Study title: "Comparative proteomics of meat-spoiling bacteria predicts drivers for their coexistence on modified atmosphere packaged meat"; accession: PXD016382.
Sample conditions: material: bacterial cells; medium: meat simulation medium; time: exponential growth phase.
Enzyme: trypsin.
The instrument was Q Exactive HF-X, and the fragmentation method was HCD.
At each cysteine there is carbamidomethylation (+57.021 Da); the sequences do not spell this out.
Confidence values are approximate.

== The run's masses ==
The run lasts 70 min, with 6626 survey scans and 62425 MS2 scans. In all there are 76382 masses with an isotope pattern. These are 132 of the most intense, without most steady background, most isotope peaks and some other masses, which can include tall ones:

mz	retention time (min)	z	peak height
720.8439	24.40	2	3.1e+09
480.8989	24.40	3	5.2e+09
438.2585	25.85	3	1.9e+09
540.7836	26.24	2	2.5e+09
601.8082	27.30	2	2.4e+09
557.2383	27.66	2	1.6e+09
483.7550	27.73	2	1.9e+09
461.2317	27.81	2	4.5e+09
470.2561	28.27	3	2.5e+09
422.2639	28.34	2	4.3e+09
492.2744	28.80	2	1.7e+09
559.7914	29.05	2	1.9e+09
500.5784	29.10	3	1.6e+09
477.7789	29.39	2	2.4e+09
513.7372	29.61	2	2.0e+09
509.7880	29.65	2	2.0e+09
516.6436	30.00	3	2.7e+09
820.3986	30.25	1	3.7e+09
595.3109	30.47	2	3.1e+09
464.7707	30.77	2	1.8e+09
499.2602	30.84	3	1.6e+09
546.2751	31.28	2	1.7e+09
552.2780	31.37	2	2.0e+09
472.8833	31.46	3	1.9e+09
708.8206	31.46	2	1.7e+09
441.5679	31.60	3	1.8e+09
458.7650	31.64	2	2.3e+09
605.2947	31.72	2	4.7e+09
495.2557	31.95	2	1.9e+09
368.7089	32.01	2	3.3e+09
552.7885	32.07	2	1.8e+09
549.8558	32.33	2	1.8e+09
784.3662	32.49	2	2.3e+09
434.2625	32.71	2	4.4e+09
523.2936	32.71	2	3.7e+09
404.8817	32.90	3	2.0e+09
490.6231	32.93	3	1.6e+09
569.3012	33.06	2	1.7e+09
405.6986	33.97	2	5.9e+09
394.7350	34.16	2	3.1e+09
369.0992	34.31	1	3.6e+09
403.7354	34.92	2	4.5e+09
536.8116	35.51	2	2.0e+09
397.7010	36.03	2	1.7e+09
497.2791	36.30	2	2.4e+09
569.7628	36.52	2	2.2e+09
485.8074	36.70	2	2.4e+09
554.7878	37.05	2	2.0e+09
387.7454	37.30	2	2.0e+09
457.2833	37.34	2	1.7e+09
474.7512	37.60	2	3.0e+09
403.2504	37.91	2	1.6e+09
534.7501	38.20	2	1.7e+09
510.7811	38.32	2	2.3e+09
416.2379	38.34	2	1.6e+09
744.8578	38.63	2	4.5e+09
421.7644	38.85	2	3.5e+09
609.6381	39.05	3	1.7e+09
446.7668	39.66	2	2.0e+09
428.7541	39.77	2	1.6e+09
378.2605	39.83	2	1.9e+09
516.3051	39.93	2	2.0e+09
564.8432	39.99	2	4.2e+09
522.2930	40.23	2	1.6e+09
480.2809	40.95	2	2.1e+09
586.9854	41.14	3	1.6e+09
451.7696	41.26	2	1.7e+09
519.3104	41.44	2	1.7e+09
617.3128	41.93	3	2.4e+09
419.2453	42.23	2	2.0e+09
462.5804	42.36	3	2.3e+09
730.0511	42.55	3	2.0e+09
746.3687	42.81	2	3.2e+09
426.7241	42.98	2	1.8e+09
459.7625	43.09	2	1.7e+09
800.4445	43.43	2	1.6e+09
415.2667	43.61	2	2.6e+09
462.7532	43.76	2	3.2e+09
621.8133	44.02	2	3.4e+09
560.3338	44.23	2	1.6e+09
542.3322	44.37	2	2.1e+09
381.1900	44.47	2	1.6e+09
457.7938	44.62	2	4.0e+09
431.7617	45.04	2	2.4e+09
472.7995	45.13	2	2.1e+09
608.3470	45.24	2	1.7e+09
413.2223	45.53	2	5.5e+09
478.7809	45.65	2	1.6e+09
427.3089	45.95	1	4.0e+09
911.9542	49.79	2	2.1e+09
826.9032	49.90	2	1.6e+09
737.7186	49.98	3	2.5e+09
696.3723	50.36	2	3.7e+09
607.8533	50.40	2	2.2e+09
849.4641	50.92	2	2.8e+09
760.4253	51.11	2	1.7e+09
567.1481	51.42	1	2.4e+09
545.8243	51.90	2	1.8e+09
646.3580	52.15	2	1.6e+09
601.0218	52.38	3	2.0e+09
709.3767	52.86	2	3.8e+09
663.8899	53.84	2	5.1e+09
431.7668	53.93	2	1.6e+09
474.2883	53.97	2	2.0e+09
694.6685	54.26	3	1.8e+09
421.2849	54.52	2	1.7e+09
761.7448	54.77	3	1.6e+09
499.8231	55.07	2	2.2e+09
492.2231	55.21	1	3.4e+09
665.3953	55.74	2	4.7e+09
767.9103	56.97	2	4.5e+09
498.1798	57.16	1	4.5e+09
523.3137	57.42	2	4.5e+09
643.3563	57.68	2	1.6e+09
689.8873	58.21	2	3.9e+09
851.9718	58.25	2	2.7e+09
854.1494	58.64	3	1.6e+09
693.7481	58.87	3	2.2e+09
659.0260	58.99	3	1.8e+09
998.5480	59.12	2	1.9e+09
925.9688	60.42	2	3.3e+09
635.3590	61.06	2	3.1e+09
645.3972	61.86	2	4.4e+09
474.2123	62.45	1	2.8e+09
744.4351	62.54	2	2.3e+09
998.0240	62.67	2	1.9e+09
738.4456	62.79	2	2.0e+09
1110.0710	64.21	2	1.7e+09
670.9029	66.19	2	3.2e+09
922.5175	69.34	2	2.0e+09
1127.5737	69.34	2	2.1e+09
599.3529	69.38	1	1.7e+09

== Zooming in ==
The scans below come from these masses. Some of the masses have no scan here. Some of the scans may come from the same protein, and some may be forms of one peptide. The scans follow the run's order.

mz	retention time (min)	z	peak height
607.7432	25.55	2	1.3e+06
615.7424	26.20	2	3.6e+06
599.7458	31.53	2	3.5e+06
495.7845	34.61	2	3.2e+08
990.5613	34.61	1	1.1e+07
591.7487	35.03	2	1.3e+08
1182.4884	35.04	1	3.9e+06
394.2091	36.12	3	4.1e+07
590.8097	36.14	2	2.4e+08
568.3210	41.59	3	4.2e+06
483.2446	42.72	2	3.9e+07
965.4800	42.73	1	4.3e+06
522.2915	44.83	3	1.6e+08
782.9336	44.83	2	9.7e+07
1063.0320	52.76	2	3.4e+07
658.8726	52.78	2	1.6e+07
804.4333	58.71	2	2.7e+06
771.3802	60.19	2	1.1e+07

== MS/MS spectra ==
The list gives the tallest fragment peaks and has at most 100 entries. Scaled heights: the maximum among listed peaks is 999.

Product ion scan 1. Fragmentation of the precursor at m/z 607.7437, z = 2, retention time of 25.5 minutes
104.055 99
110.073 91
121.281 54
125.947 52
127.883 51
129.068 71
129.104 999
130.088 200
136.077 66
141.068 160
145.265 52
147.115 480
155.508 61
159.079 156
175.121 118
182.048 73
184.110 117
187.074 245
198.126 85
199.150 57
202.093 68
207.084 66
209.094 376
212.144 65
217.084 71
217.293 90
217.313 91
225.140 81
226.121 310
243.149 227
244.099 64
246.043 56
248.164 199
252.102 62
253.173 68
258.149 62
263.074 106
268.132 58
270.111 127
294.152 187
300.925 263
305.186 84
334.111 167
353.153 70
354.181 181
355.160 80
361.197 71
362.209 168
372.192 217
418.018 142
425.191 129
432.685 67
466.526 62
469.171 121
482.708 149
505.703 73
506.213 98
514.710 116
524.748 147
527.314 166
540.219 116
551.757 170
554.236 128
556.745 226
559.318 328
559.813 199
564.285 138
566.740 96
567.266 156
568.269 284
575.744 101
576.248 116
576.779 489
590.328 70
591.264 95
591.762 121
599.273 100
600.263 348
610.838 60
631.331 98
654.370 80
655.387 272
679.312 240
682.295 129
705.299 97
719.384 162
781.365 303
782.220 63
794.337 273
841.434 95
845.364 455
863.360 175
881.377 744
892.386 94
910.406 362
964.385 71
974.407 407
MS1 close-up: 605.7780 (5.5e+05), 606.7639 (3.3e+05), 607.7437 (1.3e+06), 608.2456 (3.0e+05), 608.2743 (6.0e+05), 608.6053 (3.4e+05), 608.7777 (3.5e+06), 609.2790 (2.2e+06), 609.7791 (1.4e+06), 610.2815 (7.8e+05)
What each peak is: [(147.12, "y1"), (248.16, "y2"), (362.21, "y3"), (564.29, "y4"), (679.31, "y5"), (794.34, "y6"), (881.38, "y7"), (514.71, "y8++"), (187.07, "b2"), (334.11, "b3"), (129.10, "y1-H2O"), (130.09, "y1-NH3"), (863.36, "y7-H2O"), (482.71, "y8-CH4SO++"), (505.70, "y8-H2O++"), (270.11, "b3-CH4SO"), (159.08, "a2"), (575.74, "precursor-CH4SO++"), (104.06, "imm. M"), (576.25, "precursor-CH4SO++ 13C")]
Suggested sequence: ADM[Oxidation]SDDW[Oxidation]NTK
Reliability: 90%
Source protein: Phosphate/phosphite/phosphonate ABC transporter substrate-binding protein (RAK27_07230, A0AAW9JT57)

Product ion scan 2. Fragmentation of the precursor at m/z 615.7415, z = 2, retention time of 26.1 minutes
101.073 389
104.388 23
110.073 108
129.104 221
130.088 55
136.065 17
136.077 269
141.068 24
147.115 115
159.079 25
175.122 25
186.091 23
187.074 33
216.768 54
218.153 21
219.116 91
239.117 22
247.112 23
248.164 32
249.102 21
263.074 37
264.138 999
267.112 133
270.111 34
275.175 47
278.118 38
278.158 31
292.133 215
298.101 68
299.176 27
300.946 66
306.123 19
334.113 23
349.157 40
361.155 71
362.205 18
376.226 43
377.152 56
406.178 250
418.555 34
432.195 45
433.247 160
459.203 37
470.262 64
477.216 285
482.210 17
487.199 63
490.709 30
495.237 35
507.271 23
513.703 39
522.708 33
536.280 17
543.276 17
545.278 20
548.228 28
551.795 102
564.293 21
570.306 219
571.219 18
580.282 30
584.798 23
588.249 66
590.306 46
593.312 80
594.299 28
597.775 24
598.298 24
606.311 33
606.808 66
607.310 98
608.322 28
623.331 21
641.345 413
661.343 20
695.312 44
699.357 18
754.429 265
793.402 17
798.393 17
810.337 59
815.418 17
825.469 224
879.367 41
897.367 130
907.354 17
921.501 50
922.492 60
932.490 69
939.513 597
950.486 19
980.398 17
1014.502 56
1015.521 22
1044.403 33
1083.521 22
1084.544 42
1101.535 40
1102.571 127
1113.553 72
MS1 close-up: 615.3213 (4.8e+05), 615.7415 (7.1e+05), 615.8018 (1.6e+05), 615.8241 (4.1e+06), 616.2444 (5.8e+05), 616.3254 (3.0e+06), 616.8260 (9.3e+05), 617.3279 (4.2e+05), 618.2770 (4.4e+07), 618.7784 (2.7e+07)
What each peak is: [(147.12, "y1"), (248.16, "y2"), (362.21, "y3"), (580.28, "y4"), (695.31, "y5"), (810.34, "y6"), (897.37, "y7"), (1044.40, "y8"), (522.71, "y8++"), (187.07, "b2"), (334.11, "b3"), (129.10, "y1-H2O"), (130.09, "y1-NH3"), (879.37, "y7-H2O"), (490.71, "y8-CH4SO++"), (513.70, "y8-H2O++"), (571.22, "y9-H2O++"), (270.11, "b3-CH4SO"), (159.08, "a2")]
Suggested sequence: ADM[Oxidation]SDDW[Dioxidation]NTK
Reliability: 40%
Source protein: Phosphate/phosphite/phosphonate ABC transporter substrate-binding protein (RAK27_07230, A0AAW9JT57), if the peptide is right

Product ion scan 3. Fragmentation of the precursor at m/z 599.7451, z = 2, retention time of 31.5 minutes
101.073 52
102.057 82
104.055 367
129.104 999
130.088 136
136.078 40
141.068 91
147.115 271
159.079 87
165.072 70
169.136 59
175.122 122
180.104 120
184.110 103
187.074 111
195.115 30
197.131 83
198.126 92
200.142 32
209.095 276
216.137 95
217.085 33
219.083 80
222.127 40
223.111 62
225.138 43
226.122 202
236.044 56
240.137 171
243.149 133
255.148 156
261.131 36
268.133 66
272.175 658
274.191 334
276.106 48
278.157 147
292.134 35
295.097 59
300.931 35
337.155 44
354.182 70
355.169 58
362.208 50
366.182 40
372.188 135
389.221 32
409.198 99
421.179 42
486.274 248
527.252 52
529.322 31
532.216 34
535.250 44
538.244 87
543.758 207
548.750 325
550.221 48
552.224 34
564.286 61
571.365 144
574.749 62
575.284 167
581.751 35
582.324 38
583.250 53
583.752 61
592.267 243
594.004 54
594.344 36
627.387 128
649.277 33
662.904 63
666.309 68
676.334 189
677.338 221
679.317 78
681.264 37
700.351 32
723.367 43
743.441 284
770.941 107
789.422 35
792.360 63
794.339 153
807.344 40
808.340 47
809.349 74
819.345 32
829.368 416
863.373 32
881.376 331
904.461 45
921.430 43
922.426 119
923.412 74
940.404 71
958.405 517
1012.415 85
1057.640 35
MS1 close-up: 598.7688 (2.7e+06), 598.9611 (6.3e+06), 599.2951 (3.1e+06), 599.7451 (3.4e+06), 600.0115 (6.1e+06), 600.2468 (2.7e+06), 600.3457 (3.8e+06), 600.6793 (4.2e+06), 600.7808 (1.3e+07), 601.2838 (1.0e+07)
Compared with scan 1, this peptide measures about 16.00 Da lighter. The peaks in common include scan 1's b2, y1, y3, y4, y5, y6 and y7.
What each peak is: [(147.12, "y1"), (362.21, "y3"), (564.29, "y4"), (679.32, "y5"), (794.34, "y6"), (881.38, "y7"), (1012.42, "y8"), (187.07, "b2"), (129.10, "y1-H2O"), (130.09, "y1-NH3"), (863.37, "y7-H2O"), (159.08, "a2"), (104.06, "imm. M")]
Suggested sequence: ADMSDDW[Oxidation]NTK
Reliability: 85%
Source protein: Phosphate/phosphite/phosphonate ABC transporter substrate-binding protein (RAK27_07230, A0AAW9JT57)
Looks chimeric with: LM[Oxidation]KENEENLTGEDVR (3+), giving y1 175.12, b2 261.13, y2 274.19, y3 389.22, y5 575.28, y6 676.33, y7 789.42

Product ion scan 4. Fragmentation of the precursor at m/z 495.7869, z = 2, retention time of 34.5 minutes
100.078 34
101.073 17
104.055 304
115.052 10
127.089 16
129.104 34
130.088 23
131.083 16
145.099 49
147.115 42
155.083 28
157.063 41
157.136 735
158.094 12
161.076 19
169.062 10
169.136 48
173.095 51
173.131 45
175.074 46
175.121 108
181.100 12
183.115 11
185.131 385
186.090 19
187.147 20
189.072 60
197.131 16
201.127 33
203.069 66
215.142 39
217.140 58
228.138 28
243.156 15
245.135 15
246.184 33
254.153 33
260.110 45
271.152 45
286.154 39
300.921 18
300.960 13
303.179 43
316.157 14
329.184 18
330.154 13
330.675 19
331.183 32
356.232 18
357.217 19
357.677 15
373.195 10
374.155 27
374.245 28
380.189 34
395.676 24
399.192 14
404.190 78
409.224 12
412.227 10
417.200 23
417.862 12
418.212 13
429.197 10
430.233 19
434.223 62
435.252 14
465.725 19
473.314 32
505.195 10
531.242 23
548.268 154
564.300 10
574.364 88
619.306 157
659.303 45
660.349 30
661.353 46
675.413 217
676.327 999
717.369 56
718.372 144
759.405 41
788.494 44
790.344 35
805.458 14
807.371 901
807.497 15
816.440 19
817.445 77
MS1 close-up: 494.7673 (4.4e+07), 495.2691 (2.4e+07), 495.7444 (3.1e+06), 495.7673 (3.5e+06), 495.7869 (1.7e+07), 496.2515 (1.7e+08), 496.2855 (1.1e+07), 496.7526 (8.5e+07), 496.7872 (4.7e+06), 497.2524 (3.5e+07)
What each peak is: [(147.12, "y1"), (246.18, "y2"), (374.25, "y3"), (473.31, "y4"), (574.36, "y5"), (675.41, "y6"), (788.49, "y7"), (203.07, "b2"), (316.16, "b3"), (417.20, "b4"), (129.10, "y1-H2O"), (130.09, "y1-NH3"), (356.23, "y3-H2O"), (357.22, "y3-NH3"), (399.19, "b4-H2O"), (175.07, "a2"), (101.07, "imm. Q")]
Suggested sequence: SDITTVQVK
Reliability: 90%
Source protein: Phosphate/phosphite/phosphonate ABC transporter substrate-binding protein (RAK27_07230, A0AAW9JT57)
Looks chimeric with: ATVGPEMGVK (2+), giving b2 173.10, b4 329.18, y6 660.35, y7 717.37, y8 816.44

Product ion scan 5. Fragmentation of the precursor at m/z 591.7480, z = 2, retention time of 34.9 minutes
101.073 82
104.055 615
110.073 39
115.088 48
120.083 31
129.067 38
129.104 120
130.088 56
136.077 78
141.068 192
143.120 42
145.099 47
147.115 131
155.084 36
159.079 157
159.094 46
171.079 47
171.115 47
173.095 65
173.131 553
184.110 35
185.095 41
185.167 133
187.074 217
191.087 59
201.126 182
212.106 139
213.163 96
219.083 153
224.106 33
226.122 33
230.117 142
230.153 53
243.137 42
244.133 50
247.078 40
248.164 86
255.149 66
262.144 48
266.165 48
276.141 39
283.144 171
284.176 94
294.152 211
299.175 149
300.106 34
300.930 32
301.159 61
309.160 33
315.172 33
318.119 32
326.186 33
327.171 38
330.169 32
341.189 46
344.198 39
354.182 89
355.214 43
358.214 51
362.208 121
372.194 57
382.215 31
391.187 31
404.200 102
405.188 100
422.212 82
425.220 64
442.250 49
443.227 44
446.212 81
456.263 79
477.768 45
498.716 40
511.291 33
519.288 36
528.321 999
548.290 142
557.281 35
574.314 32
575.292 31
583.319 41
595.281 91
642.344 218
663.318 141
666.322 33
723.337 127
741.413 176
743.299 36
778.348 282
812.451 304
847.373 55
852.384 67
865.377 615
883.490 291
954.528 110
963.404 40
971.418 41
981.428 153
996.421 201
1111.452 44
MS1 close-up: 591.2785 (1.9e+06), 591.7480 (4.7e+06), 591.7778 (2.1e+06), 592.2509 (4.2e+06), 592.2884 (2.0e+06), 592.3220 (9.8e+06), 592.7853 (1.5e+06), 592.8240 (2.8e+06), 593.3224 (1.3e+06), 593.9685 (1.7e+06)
Relative to scan 3, this peptide measures about 15.99 Da lighter. Shared peaks include scan 3's b2, y1 and y3. Moved by the same mass: scan 3's y4 to 548.29, y5 to 663.32, y6 to 778.35, y7 to 865.38, y8 to 996.42.
What each peak is: [(147.12, "y1"), (248.16, "y2"), (362.21, "y3"), (548.29, "y4"), (663.32, "y5"), (778.35, "y6"), (865.38, "y7"), (996.42, "y8"), (498.72, "y8++"), (1111.45, "y9"), (187.07, "b2"), (318.12, "b3"), (129.10, "y1-H2O"), (130.09, "y1-NH3"), (230.15, "y2-H2O"), (344.20, "y3-H2O"), (847.37, "y7-H2O"), (300.11, "b3-H2O"), (159.08, "a2"), (104.06, "imm. M"), (159.09, "imm. W")]
Suggested sequence: ADMSDDWNTK
Reliability: 99%
Source protein: Phosphate/phosphite/phosphonate ABC transporter substrate-binding protein (RAK27_07230, A0AAW9JT57)
Looks chimeric with: SIEEGAGFEDK (2+), giving b2 201.13, y2 262.14, b3 330.17, y3 391.19, y5 595.28, y6 666.32, y7 723.34, y8 852.38, y9 981.43

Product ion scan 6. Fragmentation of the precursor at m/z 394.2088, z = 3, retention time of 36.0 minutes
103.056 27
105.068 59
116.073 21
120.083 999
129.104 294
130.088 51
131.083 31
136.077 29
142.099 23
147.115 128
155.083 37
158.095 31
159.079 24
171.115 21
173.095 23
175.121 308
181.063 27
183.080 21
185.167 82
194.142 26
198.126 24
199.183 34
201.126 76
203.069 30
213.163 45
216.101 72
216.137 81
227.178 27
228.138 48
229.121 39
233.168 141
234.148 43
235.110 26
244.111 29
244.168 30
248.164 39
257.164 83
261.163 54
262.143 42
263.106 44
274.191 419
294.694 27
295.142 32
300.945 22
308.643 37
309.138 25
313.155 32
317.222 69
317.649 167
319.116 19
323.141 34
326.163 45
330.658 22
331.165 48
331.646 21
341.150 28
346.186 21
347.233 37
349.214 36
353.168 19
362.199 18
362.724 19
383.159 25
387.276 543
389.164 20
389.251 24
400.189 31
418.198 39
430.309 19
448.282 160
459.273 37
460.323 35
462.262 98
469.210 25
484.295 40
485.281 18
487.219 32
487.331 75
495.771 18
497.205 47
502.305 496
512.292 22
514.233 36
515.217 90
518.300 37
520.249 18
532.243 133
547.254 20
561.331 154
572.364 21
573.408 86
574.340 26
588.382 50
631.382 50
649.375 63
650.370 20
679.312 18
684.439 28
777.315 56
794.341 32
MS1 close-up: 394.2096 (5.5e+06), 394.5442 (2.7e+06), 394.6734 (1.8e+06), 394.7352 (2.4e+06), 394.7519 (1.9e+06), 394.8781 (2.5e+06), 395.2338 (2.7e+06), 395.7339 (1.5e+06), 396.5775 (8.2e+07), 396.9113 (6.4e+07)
What each peak is: [(175.12, "y1"), (274.19, "y2"), (387.28, "y3"), (194.14, "y3++"), (502.31, "y4"), (649.38, "y5"), (216.14, "b2"), (331.17, "b3"), (418.20, "b4"), (532.24, "b5"), (679.31, "b6"), (794.34, "b7"), (158.10, "y1-NH3"), (257.16, "y2-NH3"), (484.30, "y4-H2O"), (485.28, "y4-NH3"), (198.13, "b2-H2O"), (313.16, "b3-H2O"), (400.19, "b4-H2O"), (514.23, "b5-H2O"), (515.22, "b5-NH3"), (331.65, "b6-NH3++"), (777.32, "b7-NH3"), (389.16, "b7-NH3++"), (185.17, "int. IV-CO"), (201.13, "int. DI-CO"), (203.07, "int. DS"), (213.16, "int. IV"), (229.12, "int. DI"), (235.11, "int. FD-CO"), (263.11, "int. FD"), (120.08, "imm. F")]
Suggested sequence: SKDSNFDIVR
Reliability: 98%
Source protein: Phosphate/phosphite/phosphonate ABC transporter substrate-binding protein (RAK27_07230, A0AAW9JT57)
Looks chimeric with: EATGLGLK (2+), giving y1 147.12, y3 317.22, y4 430.31, y5 487.33, y6 588.38

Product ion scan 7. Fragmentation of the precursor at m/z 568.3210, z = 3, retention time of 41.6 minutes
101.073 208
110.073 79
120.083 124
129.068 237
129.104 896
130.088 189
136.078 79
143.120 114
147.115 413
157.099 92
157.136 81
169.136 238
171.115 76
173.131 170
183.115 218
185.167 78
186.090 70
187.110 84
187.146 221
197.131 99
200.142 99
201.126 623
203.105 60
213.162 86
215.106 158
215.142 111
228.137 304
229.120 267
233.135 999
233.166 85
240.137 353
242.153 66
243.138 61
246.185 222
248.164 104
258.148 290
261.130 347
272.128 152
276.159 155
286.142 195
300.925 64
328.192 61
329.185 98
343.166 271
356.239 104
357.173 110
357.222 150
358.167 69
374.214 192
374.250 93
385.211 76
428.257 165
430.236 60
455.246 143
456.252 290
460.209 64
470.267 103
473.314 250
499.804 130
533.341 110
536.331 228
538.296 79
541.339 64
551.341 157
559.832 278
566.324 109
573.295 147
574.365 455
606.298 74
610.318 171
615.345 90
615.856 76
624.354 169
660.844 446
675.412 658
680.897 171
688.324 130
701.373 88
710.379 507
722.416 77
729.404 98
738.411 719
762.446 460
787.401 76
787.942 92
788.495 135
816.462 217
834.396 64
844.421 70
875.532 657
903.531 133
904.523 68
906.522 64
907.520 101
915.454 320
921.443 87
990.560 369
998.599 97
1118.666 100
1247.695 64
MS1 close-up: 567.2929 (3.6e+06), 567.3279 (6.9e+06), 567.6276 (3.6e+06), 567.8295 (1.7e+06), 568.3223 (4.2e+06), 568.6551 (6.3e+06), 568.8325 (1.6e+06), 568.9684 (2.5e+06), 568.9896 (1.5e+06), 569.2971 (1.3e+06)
Relative to scan 4, the neutral mass is about 712.38 Da heavier. Shared peaks include scan 4's y1, y2, y4, y5, y6 and y7. Moved by the same mass: that scan's b2 to 915.45 (b9 here).
What each peak is: [(147.12, "y1"), (246.19, "y2"), (473.31, "y4"), (574.37, "y5"), (675.41, "y6"), (788.50, "y7"), (903.53, "y8"), (990.56, "y9"), (1118.67, "y10"), (559.83, "y10++"), (1247.70, "y11"), (624.35, "y11++"), (680.90, "y12++"), (738.41, "y13++"), (787.94, "y14++"), (816.46, "y15++"), (129.07, "b2"), (228.14, "b3"), (343.17, "b4"), (456.25, "b5"), (915.45, "b9"), (129.10, "y1-H2O"), (130.09, "y1-NH3"), (357.22, "y3-NH3"), (615.35, "y11-H2O++"), (729.40, "y13-H2O++"), (101.07, "a2"), (200.14, "a3"), (428.26, "a5"), (272.13, "int. GVD"), (328.19, "int. VDI"), (329.19, "int. TVQ"), (358.17, "int. DIE"), (385.21, "int. GVDI"), (430.24, "int. TTVQ"), (460.21, "int. EKSD")]
Suggested sequence: AGVDIEKSDITTVQVK
Reliability: 99%
Source protein: Phosphate/phosphite/phosphonate ABC transporter substrate-binding protein (RAK27_07230, A0AAW9JT57)

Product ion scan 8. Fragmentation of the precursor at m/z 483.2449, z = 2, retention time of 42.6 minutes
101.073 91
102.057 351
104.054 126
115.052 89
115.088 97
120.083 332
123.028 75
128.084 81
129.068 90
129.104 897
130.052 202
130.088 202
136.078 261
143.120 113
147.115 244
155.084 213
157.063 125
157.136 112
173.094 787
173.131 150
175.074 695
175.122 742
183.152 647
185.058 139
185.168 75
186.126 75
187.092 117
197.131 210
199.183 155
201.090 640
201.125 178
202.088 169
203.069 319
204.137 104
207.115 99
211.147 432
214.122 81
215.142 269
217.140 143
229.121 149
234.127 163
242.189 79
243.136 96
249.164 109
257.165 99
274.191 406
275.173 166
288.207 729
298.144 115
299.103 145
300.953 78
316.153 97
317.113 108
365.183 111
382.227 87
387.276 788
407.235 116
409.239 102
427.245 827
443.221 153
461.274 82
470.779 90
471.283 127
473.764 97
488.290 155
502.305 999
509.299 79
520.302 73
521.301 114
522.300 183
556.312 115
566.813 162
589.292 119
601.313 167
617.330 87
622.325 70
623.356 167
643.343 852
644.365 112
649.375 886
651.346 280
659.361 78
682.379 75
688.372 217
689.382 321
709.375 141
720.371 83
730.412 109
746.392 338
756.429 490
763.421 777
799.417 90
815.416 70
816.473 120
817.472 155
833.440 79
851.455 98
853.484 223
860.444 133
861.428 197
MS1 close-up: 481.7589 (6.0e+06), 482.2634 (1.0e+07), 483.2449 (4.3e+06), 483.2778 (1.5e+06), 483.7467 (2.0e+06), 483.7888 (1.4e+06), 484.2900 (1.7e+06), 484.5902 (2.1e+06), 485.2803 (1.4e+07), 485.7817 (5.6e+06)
Against scan 6, the neutral mass is about 215.13 Da lighter. The peaks in common include that scan's y1, y2, y3, y4 and y5. Moved by the same mass: that scan's b4 to 203.07 (b2 here), b5 to 317.11 (b3 here).
What each peak is: [(175.12, "y1"), (274.19, "y2"), (387.28, "y3"), (502.31, "y4"), (649.38, "y5"), (763.42, "y6"), (203.07, "b2"), (317.11, "b3"), (257.17, "y2-NH3"), (746.39, "y6-NH3"), (185.06, "b2-H2O"), (299.10, "b3-H2O"), (175.07, "a2"), (120.08, "imm. F")]
Suggested sequence: DSNFDIVR
Reliability: 99%
Source protein: Phosphate/phosphite/phosphonate ABC transporter substrate-binding protein (RAK27_07230, A0AAW9JT57)
Looks chimeric with: LPISIHMR (2+), giving b2 211.15, y3 443.22, y4 556.31, y5 643.34, y6 756.43, y7 853.48

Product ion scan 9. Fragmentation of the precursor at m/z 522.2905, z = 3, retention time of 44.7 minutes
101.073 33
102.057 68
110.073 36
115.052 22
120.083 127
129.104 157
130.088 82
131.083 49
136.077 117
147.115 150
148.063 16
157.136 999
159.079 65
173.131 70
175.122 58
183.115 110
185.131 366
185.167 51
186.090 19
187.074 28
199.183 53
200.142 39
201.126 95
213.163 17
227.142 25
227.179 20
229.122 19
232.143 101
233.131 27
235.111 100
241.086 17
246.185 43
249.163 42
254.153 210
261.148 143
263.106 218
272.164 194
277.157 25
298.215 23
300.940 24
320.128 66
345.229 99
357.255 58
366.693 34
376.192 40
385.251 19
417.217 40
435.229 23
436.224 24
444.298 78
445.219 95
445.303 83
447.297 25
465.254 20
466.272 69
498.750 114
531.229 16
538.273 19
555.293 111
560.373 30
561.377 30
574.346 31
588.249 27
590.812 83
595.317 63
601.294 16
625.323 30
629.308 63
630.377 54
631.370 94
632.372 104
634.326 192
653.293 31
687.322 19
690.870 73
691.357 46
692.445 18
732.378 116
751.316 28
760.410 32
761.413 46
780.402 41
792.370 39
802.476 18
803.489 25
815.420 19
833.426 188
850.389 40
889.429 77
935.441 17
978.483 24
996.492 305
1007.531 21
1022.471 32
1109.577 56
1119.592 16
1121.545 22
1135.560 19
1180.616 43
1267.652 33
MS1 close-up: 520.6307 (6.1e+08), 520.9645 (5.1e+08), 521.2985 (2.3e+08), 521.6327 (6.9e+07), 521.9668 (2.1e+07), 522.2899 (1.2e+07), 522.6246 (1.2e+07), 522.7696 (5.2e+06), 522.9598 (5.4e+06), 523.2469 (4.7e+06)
What each peak is: [(147.12, "y1"), (246.19, "y2"), (466.27, "y4"), (595.32, "y5"), (732.38, "y6"), (366.69, "y6++"), (833.43, "y7"), (417.22, "y7++"), (996.49, "y8"), (498.75, "y8++"), (1109.58, "y9"), (555.29, "y9++"), (1180.62, "y10"), (590.81, "y10++"), (1267.65, "y11"), (634.33, "y11++"), (690.87, "y12++"), (185.13, "b2"), (298.22, "b3"), (385.25, "b4"), (129.10, "y1-H2O"), (130.09, "y1-NH3"), (815.42, "y7-H2O"), (978.48, "y8-H2O"), (625.32, "y11-H2O++"), (157.14, "a2"), (357.26, "a4"), (131.08, "int. SA-CO"), (159.08, "int. SA"), (173.13, "int. IS-CO"), (183.12, "int. IS-H2O"), (187.07, "int. EG"), (199.18, "int. II-CO"), (201.13, "int. IS"), (227.18, "int. II"), (249.16, "int. IY-CO"), (254.15, "int. ISA-H2O"), (272.16, "int. ISA"), (277.16, "int. IY"), (435.23, "int. SAIY"), (531.23, "int. YTHE"), (102.06, "imm. E"), (110.07, "imm. H"), (136.08, "imm. Y")]
Suggested sequence: AIISAIYTHEGYVK
Reliability: 99%
Source protein: Phosphate/phosphite/phosphonate ABC transporter substrate-binding protein (RAK27_07230, A0AAW9JT57)

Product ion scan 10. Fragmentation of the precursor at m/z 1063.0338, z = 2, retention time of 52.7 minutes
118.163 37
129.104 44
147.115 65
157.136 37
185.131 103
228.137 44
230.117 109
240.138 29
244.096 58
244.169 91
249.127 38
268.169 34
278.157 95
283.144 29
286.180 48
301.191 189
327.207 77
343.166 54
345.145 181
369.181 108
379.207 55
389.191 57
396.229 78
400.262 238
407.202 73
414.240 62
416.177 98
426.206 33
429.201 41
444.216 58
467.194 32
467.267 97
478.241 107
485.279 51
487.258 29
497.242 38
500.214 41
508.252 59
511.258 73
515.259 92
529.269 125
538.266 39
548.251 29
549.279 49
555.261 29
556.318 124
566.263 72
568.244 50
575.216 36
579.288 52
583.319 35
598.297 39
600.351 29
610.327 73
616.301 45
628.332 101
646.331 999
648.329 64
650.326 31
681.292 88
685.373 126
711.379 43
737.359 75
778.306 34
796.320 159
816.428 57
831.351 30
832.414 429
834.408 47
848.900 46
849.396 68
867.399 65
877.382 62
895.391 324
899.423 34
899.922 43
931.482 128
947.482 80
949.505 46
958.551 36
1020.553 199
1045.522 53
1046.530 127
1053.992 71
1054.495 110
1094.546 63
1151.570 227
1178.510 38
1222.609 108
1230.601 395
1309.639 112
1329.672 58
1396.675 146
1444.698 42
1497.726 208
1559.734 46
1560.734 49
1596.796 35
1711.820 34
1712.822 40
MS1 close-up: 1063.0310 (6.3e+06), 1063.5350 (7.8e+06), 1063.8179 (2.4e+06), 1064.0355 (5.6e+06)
What each peak is: [(147.12, "y1"), (278.16, "y2"), (407.20, "y3"), (478.24, "y4"), (549.28, "y5"), (646.33, "y6"), (832.41, "y7"), (931.48, "y8"), (1094.55, "y9"), (1151.57, "y10"), (1222.61, "y11"), (1309.64, "y12"), (1396.68, "y13"), (1497.73, "y14"), (1596.80, "y15"), (1711.82, "y16"), (185.13, "b2"), (286.18, "b3"), (414.24, "b4"), (529.27, "b5"), (628.33, "b6"), (816.43, "b8"), (129.10, "y1-H2O"), (389.19, "y3-H2O"), (268.17, "b3-H2O"), (396.23, "b4-H2O"), (511.26, "b5-H2O"), (610.33, "b6-H2O"), (711.38, "b7-H2O"), (157.14, "a2"), (230.12, "int. TQ"), (240.14, "int. PAA"), (244.10, "int. QD"), (343.17, "int. QDV"), (345.15, "int. TQD"), (369.18, "int. PAAE"), (444.22, "int. TQDV"), (1712.82, "y16 13C")]
Suggested sequence: IATQDVTSSAGYVWPAAEMK
Reliability: 99%
Source protein: Phosphate/phosphite/phosphonate ABC transporter substrate-binding protein (RAK27_07230, A0AAW9JT57)

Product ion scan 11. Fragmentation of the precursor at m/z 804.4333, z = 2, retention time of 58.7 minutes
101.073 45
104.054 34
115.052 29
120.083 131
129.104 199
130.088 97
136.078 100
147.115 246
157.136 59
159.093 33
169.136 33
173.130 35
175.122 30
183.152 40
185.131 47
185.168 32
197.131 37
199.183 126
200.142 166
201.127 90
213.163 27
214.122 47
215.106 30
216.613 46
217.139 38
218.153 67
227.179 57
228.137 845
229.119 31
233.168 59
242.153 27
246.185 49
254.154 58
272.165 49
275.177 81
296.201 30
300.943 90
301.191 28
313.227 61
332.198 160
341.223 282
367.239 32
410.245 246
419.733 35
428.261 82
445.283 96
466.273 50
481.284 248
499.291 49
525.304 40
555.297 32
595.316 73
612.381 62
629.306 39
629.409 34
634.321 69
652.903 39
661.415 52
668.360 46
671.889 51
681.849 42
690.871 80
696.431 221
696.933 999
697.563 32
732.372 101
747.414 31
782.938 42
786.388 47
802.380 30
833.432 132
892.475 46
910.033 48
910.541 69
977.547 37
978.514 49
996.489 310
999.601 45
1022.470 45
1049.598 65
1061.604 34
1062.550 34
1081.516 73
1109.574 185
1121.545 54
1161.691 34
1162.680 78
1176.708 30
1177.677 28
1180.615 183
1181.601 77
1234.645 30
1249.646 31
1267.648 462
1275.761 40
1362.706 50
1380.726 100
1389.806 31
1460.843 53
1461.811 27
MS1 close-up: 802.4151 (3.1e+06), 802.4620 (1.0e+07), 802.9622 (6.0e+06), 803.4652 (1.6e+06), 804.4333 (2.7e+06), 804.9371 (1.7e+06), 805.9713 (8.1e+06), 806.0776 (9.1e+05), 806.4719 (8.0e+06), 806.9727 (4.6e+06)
Relative to scan 9, the neutral mass is about 43.00 Da heavier. Shared peaks include that scan's y7, y8, y9, y9++, y10, y11, y11++ and y12++. Moved by the same mass: that scan's b2 to 228.14, b3 to 341.22, b4 to 428.26.
What each peak is: [(147.12, "y1"), (246.19, "y2"), (466.27, "y4"), (595.32, "y5"), (732.37, "y6"), (833.43, "y7"), (996.49, "y8"), (1109.57, "y9"), (555.30, "y9++"), (1180.62, "y10"), (1267.65, "y11"), (634.32, "y11++"), (1380.73, "y12"), (690.87, "y12++"), (747.41, "y13++"), (115.05, "b1"), (228.14, "b2"), (341.22, "b3"), (428.26, "b4"), (499.29, "b5"), (612.38, "b6"), (681.85, "b12++"), (129.10, "y1-H2O"), (130.09, "y1-NH3"), (1249.65, "y11-H2O"), (410.25, "b4-H2O"), (481.28, "b5-H2O"), (1181.60, "b11-H2O"), (200.14, "a2"), (313.23, "a3"), (157.14, "int. AI-CO"), (173.13, "int. IS-CO"), (185.13, "int. AI"), (199.18, "int. II-CO"), (201.13, "int. IS"), (227.18, "int. II"), (254.15, "int. ISA-H2O"), (272.17, "int. ISA"), (136.08, "imm. Y")]
Suggested sequence: [Carbamyl]-AIISAIYTHEGYVK
Reliability: 85%
Source protein: Phosphate/phosphite/phosphonate ABC transporter substrate-binding protein (RAK27_07230, A0AAW9JT57)

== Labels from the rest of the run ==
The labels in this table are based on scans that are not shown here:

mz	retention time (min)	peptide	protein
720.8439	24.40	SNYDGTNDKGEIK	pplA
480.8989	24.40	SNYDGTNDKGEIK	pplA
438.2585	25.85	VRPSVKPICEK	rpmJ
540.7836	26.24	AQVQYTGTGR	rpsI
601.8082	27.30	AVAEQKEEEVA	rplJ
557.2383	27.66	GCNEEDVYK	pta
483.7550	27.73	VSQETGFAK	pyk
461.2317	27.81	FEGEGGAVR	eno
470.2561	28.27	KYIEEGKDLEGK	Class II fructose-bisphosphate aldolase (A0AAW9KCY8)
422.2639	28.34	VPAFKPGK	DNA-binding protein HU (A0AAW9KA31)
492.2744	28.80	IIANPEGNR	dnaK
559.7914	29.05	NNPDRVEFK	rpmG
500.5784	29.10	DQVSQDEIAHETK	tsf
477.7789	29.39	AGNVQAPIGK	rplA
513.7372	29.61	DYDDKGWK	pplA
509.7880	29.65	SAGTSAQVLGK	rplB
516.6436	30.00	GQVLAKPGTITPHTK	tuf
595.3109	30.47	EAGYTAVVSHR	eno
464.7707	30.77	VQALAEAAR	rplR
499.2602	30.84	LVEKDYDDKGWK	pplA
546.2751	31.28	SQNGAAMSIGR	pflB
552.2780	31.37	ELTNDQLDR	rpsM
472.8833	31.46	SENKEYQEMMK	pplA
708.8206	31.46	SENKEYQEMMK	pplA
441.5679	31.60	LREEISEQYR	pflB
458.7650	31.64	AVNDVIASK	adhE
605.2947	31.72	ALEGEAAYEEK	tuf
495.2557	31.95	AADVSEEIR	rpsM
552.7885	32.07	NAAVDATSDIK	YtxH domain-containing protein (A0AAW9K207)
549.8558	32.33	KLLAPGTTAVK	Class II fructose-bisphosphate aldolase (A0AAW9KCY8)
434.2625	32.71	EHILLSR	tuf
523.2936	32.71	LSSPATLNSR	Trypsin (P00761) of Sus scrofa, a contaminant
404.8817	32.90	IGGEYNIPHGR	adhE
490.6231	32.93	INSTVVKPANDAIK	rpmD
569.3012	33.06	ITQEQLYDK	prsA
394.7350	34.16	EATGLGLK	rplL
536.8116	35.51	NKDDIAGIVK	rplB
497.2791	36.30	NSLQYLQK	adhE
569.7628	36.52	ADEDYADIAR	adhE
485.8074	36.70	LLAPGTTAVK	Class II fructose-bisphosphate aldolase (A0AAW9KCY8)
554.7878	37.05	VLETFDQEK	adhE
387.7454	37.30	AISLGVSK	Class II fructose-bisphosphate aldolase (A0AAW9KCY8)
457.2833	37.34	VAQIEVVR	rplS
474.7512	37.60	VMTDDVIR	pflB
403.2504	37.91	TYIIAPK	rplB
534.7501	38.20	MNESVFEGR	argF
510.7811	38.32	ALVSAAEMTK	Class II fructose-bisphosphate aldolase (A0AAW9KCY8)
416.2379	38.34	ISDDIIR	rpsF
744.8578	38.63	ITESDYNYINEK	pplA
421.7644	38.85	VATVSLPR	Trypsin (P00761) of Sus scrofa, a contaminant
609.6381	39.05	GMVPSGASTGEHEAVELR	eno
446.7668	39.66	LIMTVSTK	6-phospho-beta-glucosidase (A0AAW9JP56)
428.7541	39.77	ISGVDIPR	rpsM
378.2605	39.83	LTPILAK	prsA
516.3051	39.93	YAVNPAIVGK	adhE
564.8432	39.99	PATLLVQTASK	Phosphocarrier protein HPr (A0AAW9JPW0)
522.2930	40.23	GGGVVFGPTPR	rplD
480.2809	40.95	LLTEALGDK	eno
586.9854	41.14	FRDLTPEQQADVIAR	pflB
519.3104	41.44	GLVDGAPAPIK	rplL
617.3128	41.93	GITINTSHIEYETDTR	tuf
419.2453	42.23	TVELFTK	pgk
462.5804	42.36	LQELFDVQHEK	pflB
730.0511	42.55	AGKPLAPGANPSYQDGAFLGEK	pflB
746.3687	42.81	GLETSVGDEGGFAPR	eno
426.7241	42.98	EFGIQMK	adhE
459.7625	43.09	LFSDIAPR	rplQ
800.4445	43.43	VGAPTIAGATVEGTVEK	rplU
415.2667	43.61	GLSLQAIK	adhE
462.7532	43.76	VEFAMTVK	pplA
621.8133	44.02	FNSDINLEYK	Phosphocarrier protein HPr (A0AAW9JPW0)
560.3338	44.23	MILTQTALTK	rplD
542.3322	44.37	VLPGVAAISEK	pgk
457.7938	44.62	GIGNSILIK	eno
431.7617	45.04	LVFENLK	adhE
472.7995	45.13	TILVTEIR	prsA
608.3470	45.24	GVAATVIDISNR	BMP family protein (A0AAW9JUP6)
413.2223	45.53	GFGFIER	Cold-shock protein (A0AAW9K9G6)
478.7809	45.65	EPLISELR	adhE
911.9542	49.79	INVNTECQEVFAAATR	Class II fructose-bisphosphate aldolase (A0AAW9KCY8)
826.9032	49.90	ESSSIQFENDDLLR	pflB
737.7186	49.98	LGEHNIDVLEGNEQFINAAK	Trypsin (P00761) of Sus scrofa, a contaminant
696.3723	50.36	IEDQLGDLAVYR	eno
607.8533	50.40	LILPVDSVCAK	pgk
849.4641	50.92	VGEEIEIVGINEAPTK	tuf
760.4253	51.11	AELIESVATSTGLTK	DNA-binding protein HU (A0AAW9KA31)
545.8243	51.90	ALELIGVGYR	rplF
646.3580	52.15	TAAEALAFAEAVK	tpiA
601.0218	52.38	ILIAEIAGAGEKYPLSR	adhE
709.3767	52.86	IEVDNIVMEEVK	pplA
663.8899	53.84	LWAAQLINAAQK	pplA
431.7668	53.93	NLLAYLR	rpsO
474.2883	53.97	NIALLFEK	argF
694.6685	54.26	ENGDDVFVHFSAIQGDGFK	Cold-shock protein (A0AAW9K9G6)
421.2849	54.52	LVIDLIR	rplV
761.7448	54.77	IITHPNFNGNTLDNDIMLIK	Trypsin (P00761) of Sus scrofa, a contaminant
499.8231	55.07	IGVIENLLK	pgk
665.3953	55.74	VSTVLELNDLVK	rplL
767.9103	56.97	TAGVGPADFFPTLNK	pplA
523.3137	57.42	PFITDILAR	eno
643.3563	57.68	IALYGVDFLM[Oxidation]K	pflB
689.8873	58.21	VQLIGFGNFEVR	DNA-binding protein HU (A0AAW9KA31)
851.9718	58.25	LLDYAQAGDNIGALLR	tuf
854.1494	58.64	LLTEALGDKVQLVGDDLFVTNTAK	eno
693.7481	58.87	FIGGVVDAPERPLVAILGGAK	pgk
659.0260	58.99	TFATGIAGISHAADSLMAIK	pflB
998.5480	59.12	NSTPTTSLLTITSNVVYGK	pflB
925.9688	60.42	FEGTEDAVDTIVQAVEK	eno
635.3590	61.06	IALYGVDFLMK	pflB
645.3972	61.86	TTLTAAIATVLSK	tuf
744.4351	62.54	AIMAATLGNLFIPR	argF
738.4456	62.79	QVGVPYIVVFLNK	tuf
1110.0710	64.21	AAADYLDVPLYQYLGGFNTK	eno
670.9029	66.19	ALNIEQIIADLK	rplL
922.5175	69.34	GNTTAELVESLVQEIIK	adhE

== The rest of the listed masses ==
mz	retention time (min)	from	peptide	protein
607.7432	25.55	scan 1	ADM[Oxidation]SDDW[Oxidation]NTK	Phosphate/phosphite/phosphonate ABC transporter substrate-binding protein (A0AAW9JT57)
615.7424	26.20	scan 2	ADM[Oxidation]SDDW[Dioxidation]NTK (only a guess)	Phosphate/phosphite/phosphonate ABC transporter substrate-binding protein (A0AAW9JT57), if the peptide is right
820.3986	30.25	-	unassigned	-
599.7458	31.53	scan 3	ADMSDDW[Oxidation]NTK	Phosphate/phosphite/phosphonate ABC transporter substrate-binding protein (A0AAW9JT57)
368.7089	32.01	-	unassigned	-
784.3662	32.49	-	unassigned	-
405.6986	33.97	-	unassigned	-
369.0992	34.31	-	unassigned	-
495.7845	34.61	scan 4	SDITTVQVK	Phosphate/phosphite/phosphonate ABC transporter substrate-binding protein (A0AAW9JT57)
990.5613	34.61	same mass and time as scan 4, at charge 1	SDITTVQVK	Phosphate/phosphite/phosphonate ABC transporter substrate-binding protein (A0AAW9JT57)
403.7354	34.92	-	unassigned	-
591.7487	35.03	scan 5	ADMSDDWNTK	Phosphate/phosphite/phosphonate ABC transporter substrate-binding protein (A0AAW9JT57)
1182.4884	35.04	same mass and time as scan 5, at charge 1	ADMSDDWNTK	Phosphate/phosphite/phosphonate ABC transporter substrate-binding protein (A0AAW9JT57)
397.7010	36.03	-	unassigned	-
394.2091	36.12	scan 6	SKDSNFDIVR	Phosphate/phosphite/phosphonate ABC transporter substrate-binding protein (A0AAW9JT57)
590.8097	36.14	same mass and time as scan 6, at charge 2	SKDSNFDIVR	Phosphate/phosphite/phosphonate ABC transporter substrate-binding protein (A0AAW9JT57)
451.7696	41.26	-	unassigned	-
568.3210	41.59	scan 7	AGVDIEKSDITTVQVK	Phosphate/phosphite/phosphonate ABC transporter substrate-binding protein (A0AAW9JT57)
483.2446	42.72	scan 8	DSNFDIVR	Phosphate/phosphite/phosphonate ABC transporter substrate-binding protein (A0AAW9JT57)
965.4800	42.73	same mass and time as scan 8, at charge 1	DSNFDIVR	Phosphate/phosphite/phosphonate ABC transporter substrate-binding protein (A0AAW9JT57)
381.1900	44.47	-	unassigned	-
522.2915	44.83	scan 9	AIISAIYTHEGYVK	Phosphate/phosphite/phosphonate ABC transporter substrate-binding protein (A0AAW9JT57)
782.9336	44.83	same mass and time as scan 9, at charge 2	AIISAIYTHEGYVK	Phosphate/phosphite/phosphonate ABC transporter substrate-binding protein (A0AAW9JT57)
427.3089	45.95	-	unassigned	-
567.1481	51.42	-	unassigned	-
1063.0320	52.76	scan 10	IATQDVTSSAGYVWPAAEMK	Phosphate/phosphite/phosphonate ABC transporter substrate-binding protein (A0AAW9JT57)
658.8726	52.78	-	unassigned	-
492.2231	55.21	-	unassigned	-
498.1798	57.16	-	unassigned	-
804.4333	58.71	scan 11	[Carbamyl]-AIISAIYTHEGYVK	Phosphate/phosphite/phosphonate ABC transporter substrate-binding protein (A0AAW9JT57)
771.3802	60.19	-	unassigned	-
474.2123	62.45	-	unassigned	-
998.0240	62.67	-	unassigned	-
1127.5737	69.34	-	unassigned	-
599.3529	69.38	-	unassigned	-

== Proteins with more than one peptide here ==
- Scans 1, 3, 4, 5, 6, 7, 8, 9, 10 and 11: 7 peptides of Phosphate/phosphite/phosphonate ABC transporter substrate-binding protein (RAK27_07230, A0AAW9JT57). These scans cover residues 161-180, 182-197, 253-262 and 278-301 of its 309 residues. Scan 2 may belong here too.